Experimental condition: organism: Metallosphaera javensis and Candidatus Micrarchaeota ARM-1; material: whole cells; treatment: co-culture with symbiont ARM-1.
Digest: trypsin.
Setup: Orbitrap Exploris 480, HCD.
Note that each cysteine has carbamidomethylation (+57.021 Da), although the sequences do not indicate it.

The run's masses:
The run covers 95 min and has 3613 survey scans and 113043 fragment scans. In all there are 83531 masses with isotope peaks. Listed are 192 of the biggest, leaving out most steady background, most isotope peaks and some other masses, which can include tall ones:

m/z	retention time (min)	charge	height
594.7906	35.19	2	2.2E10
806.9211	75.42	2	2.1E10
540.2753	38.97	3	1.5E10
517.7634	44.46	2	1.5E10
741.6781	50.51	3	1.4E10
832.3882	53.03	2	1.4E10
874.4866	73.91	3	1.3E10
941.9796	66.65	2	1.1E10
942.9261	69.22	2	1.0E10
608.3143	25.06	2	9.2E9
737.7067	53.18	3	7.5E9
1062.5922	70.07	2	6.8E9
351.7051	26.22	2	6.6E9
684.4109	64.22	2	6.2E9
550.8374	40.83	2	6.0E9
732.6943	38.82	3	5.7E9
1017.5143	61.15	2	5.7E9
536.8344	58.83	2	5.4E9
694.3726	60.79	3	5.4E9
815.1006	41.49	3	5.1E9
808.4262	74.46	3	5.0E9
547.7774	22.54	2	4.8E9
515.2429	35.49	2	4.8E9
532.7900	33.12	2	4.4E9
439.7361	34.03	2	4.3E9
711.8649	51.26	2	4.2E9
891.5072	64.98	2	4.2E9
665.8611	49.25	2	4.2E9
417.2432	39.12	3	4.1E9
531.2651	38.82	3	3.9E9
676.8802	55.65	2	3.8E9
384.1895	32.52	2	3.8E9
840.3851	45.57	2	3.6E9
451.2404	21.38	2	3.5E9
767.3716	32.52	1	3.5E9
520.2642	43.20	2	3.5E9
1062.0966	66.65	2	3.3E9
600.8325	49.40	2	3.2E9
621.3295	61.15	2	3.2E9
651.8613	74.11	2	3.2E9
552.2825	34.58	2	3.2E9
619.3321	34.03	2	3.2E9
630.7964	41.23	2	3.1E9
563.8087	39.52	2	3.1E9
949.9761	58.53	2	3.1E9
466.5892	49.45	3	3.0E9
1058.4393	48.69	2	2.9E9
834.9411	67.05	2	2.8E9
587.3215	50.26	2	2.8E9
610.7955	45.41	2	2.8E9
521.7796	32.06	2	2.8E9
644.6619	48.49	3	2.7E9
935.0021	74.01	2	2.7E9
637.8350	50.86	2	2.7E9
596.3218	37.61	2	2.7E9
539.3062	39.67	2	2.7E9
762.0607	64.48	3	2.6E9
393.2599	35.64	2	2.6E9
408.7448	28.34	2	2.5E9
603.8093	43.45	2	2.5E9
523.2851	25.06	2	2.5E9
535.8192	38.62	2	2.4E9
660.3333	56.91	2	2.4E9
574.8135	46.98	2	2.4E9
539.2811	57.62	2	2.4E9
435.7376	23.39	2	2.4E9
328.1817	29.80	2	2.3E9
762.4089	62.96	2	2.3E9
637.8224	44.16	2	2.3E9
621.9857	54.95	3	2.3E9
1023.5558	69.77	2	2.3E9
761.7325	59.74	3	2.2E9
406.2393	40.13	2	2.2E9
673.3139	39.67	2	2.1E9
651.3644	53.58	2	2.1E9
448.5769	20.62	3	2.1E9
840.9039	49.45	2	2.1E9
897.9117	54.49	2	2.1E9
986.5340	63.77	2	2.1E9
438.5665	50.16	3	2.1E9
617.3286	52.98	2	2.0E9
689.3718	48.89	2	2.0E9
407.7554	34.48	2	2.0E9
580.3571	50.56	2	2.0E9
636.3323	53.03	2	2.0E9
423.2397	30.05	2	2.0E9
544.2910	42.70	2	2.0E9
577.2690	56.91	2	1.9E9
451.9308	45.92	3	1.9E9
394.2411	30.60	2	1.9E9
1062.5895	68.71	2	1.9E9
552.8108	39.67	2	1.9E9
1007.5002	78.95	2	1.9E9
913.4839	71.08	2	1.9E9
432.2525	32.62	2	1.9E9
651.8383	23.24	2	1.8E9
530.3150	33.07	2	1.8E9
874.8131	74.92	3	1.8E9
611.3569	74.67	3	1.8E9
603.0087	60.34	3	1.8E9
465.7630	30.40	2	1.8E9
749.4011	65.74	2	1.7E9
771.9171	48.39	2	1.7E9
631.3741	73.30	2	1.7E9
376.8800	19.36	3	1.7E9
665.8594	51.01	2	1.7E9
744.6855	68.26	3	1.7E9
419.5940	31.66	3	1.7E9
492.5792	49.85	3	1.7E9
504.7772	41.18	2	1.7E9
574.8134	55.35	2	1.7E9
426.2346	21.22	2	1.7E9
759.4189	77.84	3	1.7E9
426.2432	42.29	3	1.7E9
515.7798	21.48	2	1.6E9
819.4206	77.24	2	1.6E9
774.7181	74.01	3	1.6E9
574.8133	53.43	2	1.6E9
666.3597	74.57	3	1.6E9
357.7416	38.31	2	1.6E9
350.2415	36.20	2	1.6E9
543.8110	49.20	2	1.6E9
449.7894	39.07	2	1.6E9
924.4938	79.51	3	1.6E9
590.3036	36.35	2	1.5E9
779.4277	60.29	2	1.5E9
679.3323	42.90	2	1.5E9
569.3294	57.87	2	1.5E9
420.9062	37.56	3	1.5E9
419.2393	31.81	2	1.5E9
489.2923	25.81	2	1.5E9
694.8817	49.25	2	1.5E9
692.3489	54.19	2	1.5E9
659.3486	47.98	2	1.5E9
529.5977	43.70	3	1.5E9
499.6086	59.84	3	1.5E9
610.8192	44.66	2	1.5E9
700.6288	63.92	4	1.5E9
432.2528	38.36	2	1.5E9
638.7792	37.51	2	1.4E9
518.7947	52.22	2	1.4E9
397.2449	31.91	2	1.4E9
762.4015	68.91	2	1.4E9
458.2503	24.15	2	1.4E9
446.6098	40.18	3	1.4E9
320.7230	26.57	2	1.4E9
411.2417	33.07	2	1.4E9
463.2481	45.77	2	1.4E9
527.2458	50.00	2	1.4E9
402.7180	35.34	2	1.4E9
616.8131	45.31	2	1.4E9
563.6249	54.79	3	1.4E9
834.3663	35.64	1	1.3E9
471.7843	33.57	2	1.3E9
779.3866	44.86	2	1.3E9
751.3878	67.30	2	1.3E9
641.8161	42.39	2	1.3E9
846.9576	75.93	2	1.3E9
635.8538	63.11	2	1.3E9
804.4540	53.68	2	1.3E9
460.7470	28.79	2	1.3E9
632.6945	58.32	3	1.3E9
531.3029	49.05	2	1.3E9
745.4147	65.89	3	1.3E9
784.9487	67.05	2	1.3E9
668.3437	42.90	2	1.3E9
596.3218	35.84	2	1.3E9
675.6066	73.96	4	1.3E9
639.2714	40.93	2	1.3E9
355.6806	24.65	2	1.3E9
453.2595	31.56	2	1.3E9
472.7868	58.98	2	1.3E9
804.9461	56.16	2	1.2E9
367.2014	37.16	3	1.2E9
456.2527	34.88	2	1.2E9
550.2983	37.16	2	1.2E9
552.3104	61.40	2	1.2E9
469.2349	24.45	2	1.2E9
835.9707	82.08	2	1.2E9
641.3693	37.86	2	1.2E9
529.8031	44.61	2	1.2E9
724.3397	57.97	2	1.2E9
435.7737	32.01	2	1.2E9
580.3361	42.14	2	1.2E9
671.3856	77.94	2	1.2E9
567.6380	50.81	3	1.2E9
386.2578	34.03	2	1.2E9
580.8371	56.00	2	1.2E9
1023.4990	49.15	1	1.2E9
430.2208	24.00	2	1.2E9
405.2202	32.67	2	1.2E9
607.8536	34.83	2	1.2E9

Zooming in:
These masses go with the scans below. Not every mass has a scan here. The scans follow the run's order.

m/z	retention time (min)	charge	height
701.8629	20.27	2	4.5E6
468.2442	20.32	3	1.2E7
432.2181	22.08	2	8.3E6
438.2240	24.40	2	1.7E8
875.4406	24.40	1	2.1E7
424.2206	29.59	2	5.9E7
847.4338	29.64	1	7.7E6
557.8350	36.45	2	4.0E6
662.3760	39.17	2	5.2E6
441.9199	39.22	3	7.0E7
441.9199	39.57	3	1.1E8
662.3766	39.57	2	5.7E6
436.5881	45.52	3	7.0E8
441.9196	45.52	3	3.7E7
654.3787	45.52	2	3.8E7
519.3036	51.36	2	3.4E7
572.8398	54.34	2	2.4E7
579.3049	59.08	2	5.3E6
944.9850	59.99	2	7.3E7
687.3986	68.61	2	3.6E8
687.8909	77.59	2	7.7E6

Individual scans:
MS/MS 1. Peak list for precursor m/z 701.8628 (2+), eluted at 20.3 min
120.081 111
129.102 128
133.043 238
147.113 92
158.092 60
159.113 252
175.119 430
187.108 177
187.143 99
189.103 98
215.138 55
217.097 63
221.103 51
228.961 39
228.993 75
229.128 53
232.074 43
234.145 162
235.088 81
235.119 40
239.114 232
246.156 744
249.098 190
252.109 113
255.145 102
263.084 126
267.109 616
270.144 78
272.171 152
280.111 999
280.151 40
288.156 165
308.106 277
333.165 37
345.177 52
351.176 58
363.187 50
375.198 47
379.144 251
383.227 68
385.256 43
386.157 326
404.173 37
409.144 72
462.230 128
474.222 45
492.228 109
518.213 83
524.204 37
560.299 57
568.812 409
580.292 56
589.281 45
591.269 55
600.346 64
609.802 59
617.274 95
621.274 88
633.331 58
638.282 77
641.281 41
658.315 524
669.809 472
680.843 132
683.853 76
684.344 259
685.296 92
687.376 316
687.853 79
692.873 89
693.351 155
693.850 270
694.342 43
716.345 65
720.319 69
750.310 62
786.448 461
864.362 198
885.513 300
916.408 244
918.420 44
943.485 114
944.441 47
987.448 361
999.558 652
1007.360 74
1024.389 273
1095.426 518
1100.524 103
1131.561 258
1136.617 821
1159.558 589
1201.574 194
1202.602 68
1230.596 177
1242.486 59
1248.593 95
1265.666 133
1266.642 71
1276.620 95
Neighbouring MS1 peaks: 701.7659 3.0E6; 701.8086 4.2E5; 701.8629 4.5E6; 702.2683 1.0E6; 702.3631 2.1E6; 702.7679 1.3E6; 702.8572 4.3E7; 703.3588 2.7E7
Assignment: HEHNVVSSQIPR
Match confidence: 0.99
Peak labels:
y1-NH3: 158.092
y1: 175.119
a2: 239.114
b2-H2O: 249.098
y2-NH3: 255.145
b2: 267.109
y2: 272.171
int(HNV): 351.176
y3: 385.256
b3-H2O: 386.157
b3: 404.173
b4: 518.213
y10-NH3++: 560.299
y10++: 568.812
a5: 589.281
y5: 600.346
b5: 617.274
y11++: 633.331
y6: 687.376
precursor-NH3++: 693.351
b6: 716.345
y7: 786.448
y8: 885.513
y9: 999.558
b10: 1131.561
y10: 1136.617
y11: 1265.666

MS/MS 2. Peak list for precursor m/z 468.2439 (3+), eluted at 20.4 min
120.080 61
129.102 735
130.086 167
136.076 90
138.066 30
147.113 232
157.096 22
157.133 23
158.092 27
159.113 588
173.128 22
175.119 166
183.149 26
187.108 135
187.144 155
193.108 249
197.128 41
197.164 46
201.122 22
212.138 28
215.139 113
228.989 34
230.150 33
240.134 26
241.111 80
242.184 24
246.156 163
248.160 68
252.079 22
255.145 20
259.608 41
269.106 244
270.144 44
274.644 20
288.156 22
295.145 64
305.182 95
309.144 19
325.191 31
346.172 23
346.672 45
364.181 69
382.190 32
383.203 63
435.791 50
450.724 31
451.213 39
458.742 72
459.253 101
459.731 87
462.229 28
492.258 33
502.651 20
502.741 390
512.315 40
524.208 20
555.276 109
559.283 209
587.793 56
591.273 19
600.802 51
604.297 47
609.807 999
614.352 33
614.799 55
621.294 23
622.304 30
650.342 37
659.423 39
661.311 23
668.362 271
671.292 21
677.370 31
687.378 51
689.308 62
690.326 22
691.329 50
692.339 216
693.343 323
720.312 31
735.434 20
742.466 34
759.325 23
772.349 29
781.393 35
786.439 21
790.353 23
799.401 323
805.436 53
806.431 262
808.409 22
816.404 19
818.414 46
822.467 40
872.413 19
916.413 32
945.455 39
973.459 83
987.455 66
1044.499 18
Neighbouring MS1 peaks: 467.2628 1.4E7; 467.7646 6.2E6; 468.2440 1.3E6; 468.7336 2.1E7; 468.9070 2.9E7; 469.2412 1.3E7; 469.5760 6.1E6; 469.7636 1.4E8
Same neutral mass as scan 1, at another charge and at about the same time. Recurring here: scan 1's y1, y6 and y7.
Assignment: HEHNVVSSQIPR
Match confidence: 0.85
Peak labels:
y1-NH3: 158.092
y1: 175.119
y2-NH3: 255.145
b4++: 259.608
b5++: 309.144
b11++: 614.799
y6: 687.378
y7: 786.439
b8-H2O: 872.413

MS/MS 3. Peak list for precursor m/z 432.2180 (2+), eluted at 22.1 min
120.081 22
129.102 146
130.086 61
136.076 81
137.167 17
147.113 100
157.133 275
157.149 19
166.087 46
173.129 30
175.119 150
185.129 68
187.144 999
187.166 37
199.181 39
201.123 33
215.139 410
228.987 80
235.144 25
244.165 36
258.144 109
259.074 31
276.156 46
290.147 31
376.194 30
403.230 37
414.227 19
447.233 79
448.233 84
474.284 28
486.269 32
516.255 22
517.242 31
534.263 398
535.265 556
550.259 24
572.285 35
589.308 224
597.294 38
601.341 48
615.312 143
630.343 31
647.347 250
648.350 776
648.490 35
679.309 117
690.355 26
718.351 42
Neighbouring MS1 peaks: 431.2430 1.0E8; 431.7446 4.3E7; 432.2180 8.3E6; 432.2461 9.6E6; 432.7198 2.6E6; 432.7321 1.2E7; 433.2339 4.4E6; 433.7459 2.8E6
Assignment: AIEM[+15.9949]IDR
Match confidence: 0.90
Peak labels:
a2: 157.133
y1: 175.119
b2: 185.129
y2: 290.147
y3: 403.230
y4-CH4SO: 486.269
y5-CH4SO: 615.312
y5: 679.309

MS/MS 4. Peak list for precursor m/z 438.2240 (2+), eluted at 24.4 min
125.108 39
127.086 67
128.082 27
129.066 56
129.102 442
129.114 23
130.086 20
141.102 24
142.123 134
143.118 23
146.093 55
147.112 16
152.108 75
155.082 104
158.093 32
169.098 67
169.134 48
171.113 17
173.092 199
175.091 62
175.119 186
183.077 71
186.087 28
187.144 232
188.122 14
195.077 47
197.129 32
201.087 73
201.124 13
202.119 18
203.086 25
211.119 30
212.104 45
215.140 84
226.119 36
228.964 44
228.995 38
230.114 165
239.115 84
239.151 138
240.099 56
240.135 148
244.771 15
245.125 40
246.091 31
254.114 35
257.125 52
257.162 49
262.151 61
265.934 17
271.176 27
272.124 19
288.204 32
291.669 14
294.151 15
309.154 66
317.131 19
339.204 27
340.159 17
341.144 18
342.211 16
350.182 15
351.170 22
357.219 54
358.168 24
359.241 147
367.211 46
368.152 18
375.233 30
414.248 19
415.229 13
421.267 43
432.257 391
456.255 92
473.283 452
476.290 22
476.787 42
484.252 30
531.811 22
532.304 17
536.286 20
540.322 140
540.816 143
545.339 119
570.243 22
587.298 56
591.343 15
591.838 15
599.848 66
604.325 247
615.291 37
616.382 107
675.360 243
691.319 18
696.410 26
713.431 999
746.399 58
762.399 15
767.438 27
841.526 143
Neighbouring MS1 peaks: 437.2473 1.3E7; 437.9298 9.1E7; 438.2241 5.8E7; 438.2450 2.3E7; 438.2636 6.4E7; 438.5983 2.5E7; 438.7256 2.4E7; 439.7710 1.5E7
Assignment: EAAMNALR
Match confidence: 0.99
Peak labels:
R immonium: 129.114
y1-NH3: 158.093
a2: 173.092
y1: 175.119
b2-H2O: 183.077
b2: 201.087
b3-H2O: 254.114
y2-NH3: 271.176
b3: 272.124
y2: 288.204
y5-NH3++: 294.151
int(AMN): 317.131
y3-NH3: 342.211
y3: 359.241
y4-NH3: 456.255
y4: 473.283
y5-NH3: 587.298
y5: 604.325
y6: 675.360
y7: 746.399

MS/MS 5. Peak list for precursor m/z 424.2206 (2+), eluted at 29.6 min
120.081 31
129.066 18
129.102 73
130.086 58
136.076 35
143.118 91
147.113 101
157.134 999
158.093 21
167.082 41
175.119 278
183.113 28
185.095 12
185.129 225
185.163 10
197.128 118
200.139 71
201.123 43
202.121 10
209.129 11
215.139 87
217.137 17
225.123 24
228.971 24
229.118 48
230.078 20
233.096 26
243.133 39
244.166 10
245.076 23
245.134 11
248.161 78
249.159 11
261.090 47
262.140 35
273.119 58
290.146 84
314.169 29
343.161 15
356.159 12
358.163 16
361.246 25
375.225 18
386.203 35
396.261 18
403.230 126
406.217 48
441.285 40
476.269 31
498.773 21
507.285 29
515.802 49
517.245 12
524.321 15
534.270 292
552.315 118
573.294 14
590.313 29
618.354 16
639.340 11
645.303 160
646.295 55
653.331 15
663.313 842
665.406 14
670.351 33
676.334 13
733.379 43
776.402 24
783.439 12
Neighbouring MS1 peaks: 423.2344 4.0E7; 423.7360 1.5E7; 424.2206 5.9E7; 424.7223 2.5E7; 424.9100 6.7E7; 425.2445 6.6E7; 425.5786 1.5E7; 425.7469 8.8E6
Against scan 3, the neutral mass is about 15.99 Da lighter. Shared peaks include that scan's b2, y1, y2 and y3. Moved by the same mass: scan 3's y5 to 663.313.
Assignment: AIEMIDR
Match confidence: 0.99
Peak labels:
a2: 157.134
y1-NH3: 158.093
y1: 175.119
b2: 185.129
int(ID-CO): 201.123
int(IE-CO): 215.139
int(IE-H2O): 225.123
int(ID): 229.118
int(EM-CO): 233.096
int(IE): 243.133
int(EM): 261.090
y2-NH3: 273.119
y2: 290.146
b3: 314.169
y3-NH3: 386.203
y3: 403.230
y4-NH3: 517.245
y4: 534.270
y5-H2O: 645.303
y5: 663.313
y6: 776.402

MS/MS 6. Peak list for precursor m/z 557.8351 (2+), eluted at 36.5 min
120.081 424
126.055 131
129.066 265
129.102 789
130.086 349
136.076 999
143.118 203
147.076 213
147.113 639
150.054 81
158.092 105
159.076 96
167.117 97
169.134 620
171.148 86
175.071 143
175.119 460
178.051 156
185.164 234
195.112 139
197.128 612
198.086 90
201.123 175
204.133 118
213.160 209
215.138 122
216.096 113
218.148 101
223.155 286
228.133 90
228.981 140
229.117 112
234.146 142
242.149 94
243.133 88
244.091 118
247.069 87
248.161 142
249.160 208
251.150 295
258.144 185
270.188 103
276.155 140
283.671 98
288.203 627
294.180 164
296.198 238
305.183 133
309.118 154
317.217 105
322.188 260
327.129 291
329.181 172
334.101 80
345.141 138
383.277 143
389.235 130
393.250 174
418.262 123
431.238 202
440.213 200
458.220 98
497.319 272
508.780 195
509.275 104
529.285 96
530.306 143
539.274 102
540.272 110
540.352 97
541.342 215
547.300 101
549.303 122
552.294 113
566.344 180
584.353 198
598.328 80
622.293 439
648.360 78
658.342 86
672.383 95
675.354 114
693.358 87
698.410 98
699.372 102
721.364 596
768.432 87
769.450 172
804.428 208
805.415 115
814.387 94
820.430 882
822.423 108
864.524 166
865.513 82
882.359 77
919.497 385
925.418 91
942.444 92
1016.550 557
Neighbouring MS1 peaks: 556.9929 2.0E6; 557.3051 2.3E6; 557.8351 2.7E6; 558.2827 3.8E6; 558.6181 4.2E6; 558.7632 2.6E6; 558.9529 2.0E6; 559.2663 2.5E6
Assignment: HLFTVVAVTK
Match confidence: 0.90
Peak labels:
F immonium: 120.081
y1-H2O: 129.102
y1-NH3: 130.086
y1: 147.113
a2: 223.155
y2: 248.161
b2: 251.150
y4: 418.262
b5: 598.328
b7: 768.432
y8: 864.524

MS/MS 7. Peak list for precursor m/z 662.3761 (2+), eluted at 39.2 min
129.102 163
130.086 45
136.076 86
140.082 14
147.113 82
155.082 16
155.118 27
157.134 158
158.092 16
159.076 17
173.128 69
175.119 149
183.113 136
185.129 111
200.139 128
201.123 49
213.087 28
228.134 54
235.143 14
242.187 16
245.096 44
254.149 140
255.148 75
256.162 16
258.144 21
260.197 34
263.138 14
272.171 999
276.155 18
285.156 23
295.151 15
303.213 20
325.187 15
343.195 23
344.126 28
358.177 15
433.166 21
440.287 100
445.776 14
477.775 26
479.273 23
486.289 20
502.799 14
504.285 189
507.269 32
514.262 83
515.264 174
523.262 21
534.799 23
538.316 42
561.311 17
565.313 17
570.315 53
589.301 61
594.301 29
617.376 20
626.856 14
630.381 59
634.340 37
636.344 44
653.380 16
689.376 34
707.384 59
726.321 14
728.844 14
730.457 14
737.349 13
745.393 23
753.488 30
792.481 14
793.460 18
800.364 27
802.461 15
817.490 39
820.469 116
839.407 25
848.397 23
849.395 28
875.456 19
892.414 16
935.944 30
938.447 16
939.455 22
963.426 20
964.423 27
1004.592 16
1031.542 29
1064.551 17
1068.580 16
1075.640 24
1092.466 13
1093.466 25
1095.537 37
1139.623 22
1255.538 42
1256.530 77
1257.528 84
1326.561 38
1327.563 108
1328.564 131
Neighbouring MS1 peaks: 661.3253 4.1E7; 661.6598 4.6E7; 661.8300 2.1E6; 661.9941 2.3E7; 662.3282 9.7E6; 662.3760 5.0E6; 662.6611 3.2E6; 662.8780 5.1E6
Assignment: ALAGGHSLIPM[+15.9949]LK
Match confidence: 0.99
Peak labels:
y1-H2O: 129.102
y1-NH3: 130.086
y1: 147.113
a2: 157.134
b2: 185.129
y2-H2O: 242.187
b3: 256.162
y2: 260.197
int(IPM[+15.9949]): 358.177
y4-CH4SO: 440.287
y8-CH4SO++: 445.776
y8++: 477.775
a6: 479.273
y10-CH4SO++: 502.799
y4: 504.285
b6: 507.269
y10++: 534.799
y11-CH4SO++: 538.316
y11-H2O++: 561.311
y11++: 570.315
b7: 594.301
y5: 617.376
y12++: 626.856
precursor-CH4SO++: 630.381
precursor-H2O++: 653.380
b8-H2O: 689.376
b8: 707.384
y6: 730.457
y7-CH4SO: 753.488
b9-H2O: 802.461
y7: 817.490
b9: 820.469
y10-CH4SO: 1004.592
b11: 1064.551
y10: 1068.580
y11: 1139.623

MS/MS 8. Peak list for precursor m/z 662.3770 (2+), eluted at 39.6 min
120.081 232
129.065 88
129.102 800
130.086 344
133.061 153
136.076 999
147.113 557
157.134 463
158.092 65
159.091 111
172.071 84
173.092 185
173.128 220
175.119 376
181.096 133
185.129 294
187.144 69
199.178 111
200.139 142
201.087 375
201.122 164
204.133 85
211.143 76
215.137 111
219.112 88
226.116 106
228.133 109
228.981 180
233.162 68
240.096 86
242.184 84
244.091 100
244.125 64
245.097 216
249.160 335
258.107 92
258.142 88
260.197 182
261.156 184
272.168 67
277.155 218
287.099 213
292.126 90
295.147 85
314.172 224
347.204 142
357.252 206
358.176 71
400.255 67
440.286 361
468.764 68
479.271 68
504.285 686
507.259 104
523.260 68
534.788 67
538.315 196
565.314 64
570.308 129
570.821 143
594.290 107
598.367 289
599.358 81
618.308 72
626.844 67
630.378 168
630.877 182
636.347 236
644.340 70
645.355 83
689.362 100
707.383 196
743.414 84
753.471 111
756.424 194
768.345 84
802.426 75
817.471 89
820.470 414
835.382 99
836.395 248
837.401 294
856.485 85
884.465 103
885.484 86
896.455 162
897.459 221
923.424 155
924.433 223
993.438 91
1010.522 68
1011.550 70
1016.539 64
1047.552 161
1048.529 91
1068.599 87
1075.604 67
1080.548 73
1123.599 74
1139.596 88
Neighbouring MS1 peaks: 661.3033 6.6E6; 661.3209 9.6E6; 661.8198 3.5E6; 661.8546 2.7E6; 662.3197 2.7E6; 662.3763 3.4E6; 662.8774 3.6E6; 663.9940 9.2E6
The same precursor as scan 7 and at about the same time. Recurring here: scan 7's b9, y1, y2, y4, y7, y10, y10++ and y11++.
Assignment: ALAGGHSLIPM[+15.9949]LK
Match confidence: 0.99
Peak labels:
y1-H2O: 129.102
y1-NH3: 130.086
y1: 147.113
a2: 157.134
b2: 185.129
y2-H2O: 242.184
y2: 260.197
int(IPM[+15.9949]): 358.176
y4-CH4SO: 440.286
y8-H2O++: 468.764
a6: 479.271
y4: 504.285
b6: 507.259
y10++: 534.788
y11-CH4SO++: 538.315
y11++: 570.308
b7: 594.290
precursor-CH4SO++: 630.378
precursor-CH4SO++ isotope: 630.877
b8-H2O: 689.362
b8: 707.383
y7: 817.471
b9: 820.470
y9: 1011.550
y10: 1068.599

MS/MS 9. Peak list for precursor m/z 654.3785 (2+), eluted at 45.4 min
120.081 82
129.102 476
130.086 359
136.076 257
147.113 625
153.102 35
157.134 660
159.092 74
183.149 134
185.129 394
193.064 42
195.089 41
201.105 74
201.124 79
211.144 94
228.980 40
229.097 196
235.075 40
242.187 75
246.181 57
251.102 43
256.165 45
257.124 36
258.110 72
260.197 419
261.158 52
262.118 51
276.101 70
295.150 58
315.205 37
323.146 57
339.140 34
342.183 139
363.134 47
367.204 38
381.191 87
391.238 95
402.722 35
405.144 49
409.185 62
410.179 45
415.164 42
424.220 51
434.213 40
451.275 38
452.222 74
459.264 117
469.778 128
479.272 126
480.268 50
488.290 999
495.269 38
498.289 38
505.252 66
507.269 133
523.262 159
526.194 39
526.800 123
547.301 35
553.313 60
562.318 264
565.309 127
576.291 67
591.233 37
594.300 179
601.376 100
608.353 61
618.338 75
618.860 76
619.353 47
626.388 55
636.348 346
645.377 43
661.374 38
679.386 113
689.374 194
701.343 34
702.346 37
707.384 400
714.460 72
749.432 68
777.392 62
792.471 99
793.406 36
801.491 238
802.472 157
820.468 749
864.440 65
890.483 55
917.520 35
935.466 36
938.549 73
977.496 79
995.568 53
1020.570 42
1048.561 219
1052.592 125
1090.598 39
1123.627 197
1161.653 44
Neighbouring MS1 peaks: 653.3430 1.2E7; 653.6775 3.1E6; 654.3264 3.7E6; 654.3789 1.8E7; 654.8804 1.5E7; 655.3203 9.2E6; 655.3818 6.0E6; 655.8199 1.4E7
Relative to scan 7, this peptide measures about 16.00 Da lighter. Shared peaks include that scan's b2, b3, b6, b7, b8, b9, y1 and y2. Moved by the same mass: that scan's b11 to 1048.561, y4 to 488.290, y5 to 601.376, y6 to 714.460, y7 to 801.491.
Assignment: ALAGGHSLIPMLK
Match confidence: 0.99
Peak labels:
y1-H2O: 129.102
y1-NH3: 130.086
y1: 147.113
a2: 157.134
int(IP-CO): 183.149
b2: 185.129
int(GH): 195.089
int(SL): 201.124
int(IP): 211.144
y2-H2O: 242.187
b3: 256.165
y2: 260.197
int(AGGH): 323.146
int(GGHS): 339.140
int(IPM): 342.183
y3: 391.238
b10++: 459.264
y8++: 469.778
a6: 479.272
y4: 488.290
y9++: 498.289
b6: 507.269
y10++: 526.800
y11-H2O++: 553.313
y11++: 562.318
b7-H2O: 576.291
b7: 594.300
y5: 601.376
y12++: 618.860
precursor-H2O++: 645.377
a8: 679.386
b8-H2O: 689.374
b8: 707.384
y6: 714.460
a9: 792.471
y7: 801.491
b9: 820.468
b10: 917.520
y8: 938.549
y9: 995.568
a11: 1020.570
b11: 1048.561
y10: 1052.592
y11: 1123.627
b12: 1161.653

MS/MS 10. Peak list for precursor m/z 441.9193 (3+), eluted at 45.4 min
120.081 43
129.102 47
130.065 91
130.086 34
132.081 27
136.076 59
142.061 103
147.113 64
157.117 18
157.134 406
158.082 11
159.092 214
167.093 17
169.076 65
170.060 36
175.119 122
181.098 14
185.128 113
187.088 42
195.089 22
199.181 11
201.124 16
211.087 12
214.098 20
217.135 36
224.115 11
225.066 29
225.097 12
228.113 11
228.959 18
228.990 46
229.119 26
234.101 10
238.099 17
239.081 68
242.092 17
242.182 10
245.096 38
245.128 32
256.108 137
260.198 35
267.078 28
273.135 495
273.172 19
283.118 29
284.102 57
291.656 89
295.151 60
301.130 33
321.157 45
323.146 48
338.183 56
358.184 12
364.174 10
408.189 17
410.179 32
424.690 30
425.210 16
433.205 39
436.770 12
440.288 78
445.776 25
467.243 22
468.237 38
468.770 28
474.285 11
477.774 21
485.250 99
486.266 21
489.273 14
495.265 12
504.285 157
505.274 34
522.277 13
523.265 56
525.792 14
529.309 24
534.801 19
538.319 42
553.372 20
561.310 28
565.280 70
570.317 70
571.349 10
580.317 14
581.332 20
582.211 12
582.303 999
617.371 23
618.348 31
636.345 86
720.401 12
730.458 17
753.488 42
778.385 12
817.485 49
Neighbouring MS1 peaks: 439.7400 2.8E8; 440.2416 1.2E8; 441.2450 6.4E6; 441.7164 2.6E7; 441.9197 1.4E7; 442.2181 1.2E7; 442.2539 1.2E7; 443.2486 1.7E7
Same neutral mass as scan 7, at another charge, but 6 min later. Shared peaks include that scan's y2, y4, y5, y6, y7, y8++, y10++ and y11++.
Assignment: ALAGGHSLIPM[+15.9949]LK
Match confidence: 0.99
Peak labels:
y1-H2O: 129.102
y1-NH3: 130.086
y1: 147.113
a2: 157.134
b2: 185.128
b6-H2O++: 245.128
y2: 260.198
int(AGGH): 323.146
int(HSL): 338.183
y4-CH4SO: 440.288
y8-CH4SO++: 445.776
y8-H2O++: 468.770
y8++: 477.774
y4: 504.285
y10-H2O++: 525.792
y10++: 534.801
y11-CH4SO++: 538.319
y5-CH4SO: 553.372
y11-H2O++: 561.310
y11++: 570.317
b12-H2O++: 580.317
y5: 617.371
y12-NH3++: 618.348
y6: 730.458
y7-CH4SO: 753.488
y7: 817.485

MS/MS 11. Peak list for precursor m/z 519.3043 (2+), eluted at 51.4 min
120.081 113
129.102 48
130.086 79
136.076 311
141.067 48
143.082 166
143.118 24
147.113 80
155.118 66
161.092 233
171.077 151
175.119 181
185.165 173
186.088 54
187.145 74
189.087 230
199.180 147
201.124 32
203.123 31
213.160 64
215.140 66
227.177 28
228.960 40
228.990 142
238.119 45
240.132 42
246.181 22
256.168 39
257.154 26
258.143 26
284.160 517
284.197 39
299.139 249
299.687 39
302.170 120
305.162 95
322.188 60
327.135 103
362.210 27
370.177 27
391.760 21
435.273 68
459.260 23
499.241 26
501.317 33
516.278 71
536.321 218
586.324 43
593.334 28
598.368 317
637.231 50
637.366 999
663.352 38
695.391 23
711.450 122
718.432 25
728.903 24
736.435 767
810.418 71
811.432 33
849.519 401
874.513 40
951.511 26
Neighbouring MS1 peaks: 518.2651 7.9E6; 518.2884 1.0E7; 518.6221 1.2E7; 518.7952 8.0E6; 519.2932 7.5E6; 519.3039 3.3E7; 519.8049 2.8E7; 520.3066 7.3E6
Assignment: STLVTTIFR
Match confidence: 0.99
Peak labels:
F immonium: 120.081
a2: 161.092
b2-H2O: 171.077
y1: 175.119
int(LV-CO): 185.165
int(TL-CO): 187.145
b2: 189.087
int(VT): 201.124
int(LV): 213.160
int(TL): 215.140
b3-H2O: 284.160
b3: 302.170
y2-NH3: 305.162
y2: 322.188
int(TIF): 362.210
y3: 435.273
y4: 536.321
y5: 637.366
y6-H2O: 718.432
y6: 736.435
y7: 849.519

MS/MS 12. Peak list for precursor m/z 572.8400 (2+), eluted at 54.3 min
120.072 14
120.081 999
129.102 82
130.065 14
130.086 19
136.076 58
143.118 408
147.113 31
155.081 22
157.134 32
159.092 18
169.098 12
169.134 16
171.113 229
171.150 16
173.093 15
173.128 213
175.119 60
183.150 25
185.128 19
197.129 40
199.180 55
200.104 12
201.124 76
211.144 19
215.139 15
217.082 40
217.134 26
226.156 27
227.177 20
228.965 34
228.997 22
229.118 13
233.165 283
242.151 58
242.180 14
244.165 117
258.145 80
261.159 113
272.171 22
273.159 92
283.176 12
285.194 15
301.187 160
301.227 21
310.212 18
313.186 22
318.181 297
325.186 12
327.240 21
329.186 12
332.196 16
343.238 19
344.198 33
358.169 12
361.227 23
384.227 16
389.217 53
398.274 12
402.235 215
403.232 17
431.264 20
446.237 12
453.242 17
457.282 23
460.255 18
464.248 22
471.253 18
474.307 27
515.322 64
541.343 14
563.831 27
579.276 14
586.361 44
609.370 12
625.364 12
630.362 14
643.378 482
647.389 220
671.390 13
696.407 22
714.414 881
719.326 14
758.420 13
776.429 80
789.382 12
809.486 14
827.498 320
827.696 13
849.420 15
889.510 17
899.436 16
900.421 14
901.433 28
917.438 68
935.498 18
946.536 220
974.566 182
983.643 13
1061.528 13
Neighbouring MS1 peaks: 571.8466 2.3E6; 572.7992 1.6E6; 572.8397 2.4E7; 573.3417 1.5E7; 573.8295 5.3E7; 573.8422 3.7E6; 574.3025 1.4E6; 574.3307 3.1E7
Assignment: GIFLAGAITGPK
Match confidence: 0.99
Peak labels:
F immonium: 120.081
y1-H2O: 129.102
y1-NH3: 130.086
a2: 143.118
y1: 147.113
int(GP): 155.081
int(LA-CO): 157.134
b2: 171.113
int(LA): 185.128
int(IT-H2O): 197.129
int(AGA): 200.104
int(IT): 215.139
y2-H2O: 226.156
int(IF-CO): 233.165
int(LAG): 242.151
y2: 244.165
int(IF): 261.159
y3-H2O: 283.176
y3: 301.187
y7-H2O++: 313.186
b3: 318.181
int(FLA): 332.196
y4-H2O: 384.227
int(FLAG): 389.217
y4: 402.235
b4: 431.264
y5: 515.322
precursor-H2O++: 563.831
y6: 586.361
y7-H2O: 625.364
b7: 630.362
y7: 643.378
y8-H2O: 696.407
y8: 714.414
y9-H2O: 809.486
y9: 827.498
y10: 974.566

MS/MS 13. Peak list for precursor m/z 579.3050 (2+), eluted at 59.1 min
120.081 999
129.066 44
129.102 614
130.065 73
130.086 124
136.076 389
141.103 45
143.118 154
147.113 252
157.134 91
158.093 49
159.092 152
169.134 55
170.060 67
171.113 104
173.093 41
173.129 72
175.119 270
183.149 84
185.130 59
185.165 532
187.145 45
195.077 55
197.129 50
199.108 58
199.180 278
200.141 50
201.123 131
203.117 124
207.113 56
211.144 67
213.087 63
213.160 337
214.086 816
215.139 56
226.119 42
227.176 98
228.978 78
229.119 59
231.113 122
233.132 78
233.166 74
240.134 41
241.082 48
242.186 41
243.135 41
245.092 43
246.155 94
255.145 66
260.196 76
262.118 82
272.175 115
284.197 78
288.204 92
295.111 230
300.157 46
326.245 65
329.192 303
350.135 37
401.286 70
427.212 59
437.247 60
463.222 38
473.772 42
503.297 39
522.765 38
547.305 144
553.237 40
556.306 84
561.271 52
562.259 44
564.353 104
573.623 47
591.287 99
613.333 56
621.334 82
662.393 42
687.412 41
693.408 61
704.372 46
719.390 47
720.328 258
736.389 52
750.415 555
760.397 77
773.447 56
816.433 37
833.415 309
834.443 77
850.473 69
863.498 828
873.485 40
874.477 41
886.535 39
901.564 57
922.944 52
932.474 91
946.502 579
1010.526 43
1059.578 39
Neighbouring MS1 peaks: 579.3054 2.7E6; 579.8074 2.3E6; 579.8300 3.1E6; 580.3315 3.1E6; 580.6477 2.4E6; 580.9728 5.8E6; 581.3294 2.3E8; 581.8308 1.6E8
Assignment: FM[+15.9949]LGEYIIR
Match confidence: 0.99
Peak labels:
F immonium: 120.081
Y immonium: 136.076
y1-NH3: 158.093
y1: 175.119
b2-CH4SO: 231.113
y2: 288.204
b2: 295.111
int(LGE): 300.157
int(GEY): 350.135
y3: 401.286
int(LGEY): 463.222
precursor-CH4SO++: 547.305
y4: 564.353
y6: 750.415
y7: 863.498
y8: 1010.526

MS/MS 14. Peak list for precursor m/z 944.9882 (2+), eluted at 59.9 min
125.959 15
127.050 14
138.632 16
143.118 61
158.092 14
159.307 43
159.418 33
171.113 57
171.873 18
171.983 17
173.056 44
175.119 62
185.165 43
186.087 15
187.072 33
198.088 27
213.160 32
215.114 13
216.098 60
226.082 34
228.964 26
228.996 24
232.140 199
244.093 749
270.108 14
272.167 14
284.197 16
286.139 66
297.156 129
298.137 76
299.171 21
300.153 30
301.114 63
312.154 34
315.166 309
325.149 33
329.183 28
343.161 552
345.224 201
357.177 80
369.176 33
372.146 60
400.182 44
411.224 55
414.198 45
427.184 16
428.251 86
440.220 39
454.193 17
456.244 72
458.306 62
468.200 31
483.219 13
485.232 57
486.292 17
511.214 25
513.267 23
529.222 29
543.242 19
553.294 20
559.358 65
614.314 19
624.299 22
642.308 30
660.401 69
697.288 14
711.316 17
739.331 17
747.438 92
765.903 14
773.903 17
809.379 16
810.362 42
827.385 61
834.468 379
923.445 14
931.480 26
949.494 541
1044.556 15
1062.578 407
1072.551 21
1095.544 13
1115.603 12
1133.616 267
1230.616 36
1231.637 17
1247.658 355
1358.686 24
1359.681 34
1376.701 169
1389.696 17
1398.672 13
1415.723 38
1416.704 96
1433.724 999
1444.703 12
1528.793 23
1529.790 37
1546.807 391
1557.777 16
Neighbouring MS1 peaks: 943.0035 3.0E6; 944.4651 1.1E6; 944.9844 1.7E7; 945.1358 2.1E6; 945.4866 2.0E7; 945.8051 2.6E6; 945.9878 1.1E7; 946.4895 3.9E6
Assignment: GDAVIGENAIDSSTTILGR
Match confidence: 0.99
Peak labels:
int(AV-CO): 143.118
y1-NH3: 158.092
int(AV): 171.113
b2: 173.056
y1: 175.119
int(VI-CO): 185.165
int(NA): 186.087
int(DA): 187.072
int(VI): 213.160
y2-NH3: 215.114
a3: 216.098
b3-H2O: 226.082
y2: 232.140
b3: 244.093
int(AVI): 284.197
int(DAV): 286.139
int(NAI): 299.171
int(IGE): 300.153
int(GEN): 301.114
a4: 315.166
b4-H2O: 325.149
b4: 343.161
y3: 345.224
int(IGEN): 414.198
a5: 428.251
b5: 456.244
y4: 458.306
b6: 513.267
y5: 559.358
a7: 614.314
b7-H2O: 624.299
b7: 642.308
y6: 660.401
b8-NH3: 739.331
y7: 747.438
y15++: 773.903
b9-H2O: 809.379
b9-NH3: 810.362
b9: 827.385
y8: 834.468
b10-NH3: 923.445
y9-H2O: 931.480
y9: 949.494
y10: 1062.578
y11-H2O: 1115.603
y11: 1133.616
y12: 1247.658
y13-H2O: 1358.686
y13-NH3: 1359.681
y13: 1376.701
y14-H2O: 1415.723
y14-NH3: 1416.704
y14: 1433.724
y15-H2O: 1528.793
y15-NH3: 1529.790
y15: 1546.807

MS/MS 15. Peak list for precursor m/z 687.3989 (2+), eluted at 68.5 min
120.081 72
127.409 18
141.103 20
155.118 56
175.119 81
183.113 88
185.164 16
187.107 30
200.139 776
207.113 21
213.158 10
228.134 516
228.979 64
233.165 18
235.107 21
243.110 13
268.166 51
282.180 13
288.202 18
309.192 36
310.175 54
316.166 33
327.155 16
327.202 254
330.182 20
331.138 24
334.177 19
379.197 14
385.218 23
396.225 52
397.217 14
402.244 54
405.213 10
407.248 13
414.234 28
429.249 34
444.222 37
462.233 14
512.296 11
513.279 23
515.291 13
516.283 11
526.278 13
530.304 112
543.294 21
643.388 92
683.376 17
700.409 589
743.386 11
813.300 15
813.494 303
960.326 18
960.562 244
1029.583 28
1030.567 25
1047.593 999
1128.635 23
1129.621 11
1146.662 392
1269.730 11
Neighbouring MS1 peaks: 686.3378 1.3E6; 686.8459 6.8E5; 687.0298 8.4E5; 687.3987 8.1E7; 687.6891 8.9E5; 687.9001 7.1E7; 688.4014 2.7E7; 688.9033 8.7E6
Assignment: NLVSFLGIQNIR
Match confidence: 0.99
Peak labels:
F immonium: 120.081
y1: 175.119
int(LV-CO): 185.164
int(VS): 187.107
a2: 200.139
int(SF-CO): 207.113
int(LV): 213.158
b2: 228.134
int(SF): 235.107
int(QN): 243.110
y2: 288.202
b3-H2O: 309.192
b3-NH3: 310.175
int(VSF-H2O): 316.166
b3: 327.202
int(VSF): 334.177
y3-NH3: 385.218
b4-H2O: 396.225
y3: 402.244
int(SFLG): 405.213
y7++: 407.248
b4: 414.234
y4-H2O: 512.296
y4-NH3: 513.279
y9-H2O++: 515.291
y4: 530.304
b5-H2O: 543.294
y5: 643.388
y6-NH3: 683.376
y6: 700.409
y7: 813.494
y8: 960.562
y9-H2O: 1029.583
y9-NH3: 1030.567
y9: 1047.593
y10: 1146.662

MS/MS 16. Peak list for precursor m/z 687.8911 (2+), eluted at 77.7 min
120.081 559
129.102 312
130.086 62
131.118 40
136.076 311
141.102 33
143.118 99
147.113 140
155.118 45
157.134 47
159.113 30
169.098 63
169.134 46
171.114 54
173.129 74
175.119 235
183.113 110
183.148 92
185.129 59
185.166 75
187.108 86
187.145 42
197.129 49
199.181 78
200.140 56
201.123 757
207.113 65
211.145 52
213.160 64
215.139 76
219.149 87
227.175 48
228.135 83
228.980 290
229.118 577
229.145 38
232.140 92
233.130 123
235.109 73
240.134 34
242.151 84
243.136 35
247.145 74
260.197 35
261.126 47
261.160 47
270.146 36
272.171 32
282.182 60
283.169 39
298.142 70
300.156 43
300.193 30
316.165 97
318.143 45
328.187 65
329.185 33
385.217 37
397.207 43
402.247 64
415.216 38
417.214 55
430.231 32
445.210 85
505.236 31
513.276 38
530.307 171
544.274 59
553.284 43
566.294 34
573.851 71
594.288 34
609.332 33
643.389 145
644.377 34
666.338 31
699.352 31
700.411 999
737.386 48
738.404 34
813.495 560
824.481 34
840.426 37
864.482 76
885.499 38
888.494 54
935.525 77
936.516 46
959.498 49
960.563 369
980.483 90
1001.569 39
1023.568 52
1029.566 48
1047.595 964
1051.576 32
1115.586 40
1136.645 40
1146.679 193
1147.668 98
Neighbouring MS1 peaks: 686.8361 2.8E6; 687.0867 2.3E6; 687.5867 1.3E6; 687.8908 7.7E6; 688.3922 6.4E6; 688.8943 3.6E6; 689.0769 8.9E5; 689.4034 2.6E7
Compared with scan 15, this peptide measures about 0.98 Da heavier. Recurring here: that scan's y1, y3, y4, y5, y6, y7, y8 and y9. Shifted by that mass: scan 15's b2 to 229.118, b3 to 328.187, b4 to 415.216.
Assignment: N[+0.9840]LVSFLGIQNIR
Match confidence: 0.98
Peak labels:
F immonium: 120.081
int(LG-CO): 143.118
int(VS-CO): 159.113
int(VS-H2O): 169.098
int(LG): 171.114
y1: 175.119
int(LV-CO): 185.166
int(VS): 187.108
int(NI-CO): 200.140
a2: 201.123
int(SF-CO): 207.113
int(LV): 213.160
int(NI): 228.135
b2: 229.118
int(SF): 235.109
int(IQ): 242.151
int(FL): 261.160
a3: 300.193
b3: 328.187
y3-NH3: 385.217
b4-H2O: 397.207
y3: 402.247
b4: 415.216
y4-NH3: 513.276
y4: 530.307
b5-H2O: 544.274
y5: 643.389
y6: 700.411
y7: 813.495
y8: 960.563
y9: 1047.595

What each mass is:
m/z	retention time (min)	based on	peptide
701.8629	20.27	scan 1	HEHNVVSSQIPR
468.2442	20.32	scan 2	HEHNVVSSQIPR
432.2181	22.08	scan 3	AIEM[+15.9949]IDR
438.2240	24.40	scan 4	EAAMNALR
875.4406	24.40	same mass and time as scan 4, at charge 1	EAAMNALR
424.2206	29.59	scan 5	AIEMIDR
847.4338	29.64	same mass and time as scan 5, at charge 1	AIEMIDR
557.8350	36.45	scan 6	HLFTVVAVTK
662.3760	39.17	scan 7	ALAGGHSLIPM[+15.9949]LK
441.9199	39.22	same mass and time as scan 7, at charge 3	ALAGGHSLIPM[+15.9949]LK
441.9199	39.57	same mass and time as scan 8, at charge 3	ALAGGHSLIPM[+15.9949]LK
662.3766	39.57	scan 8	ALAGGHSLIPM[+15.9949]LK
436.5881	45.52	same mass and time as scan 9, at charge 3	ALAGGHSLIPMLK
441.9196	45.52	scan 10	ALAGGHSLIPM[+15.9949]LK
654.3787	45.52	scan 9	ALAGGHSLIPMLK
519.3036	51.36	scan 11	STLVTTIFR
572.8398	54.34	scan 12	GIFLAGAITGPK
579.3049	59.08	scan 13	FM[+15.9949]LGEYIIR
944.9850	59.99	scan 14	GDAVIGENAIDSSTTILGR
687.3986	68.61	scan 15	NLVSFLGIQNIR
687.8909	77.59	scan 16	N[+0.9840]LVSFLGIQNIR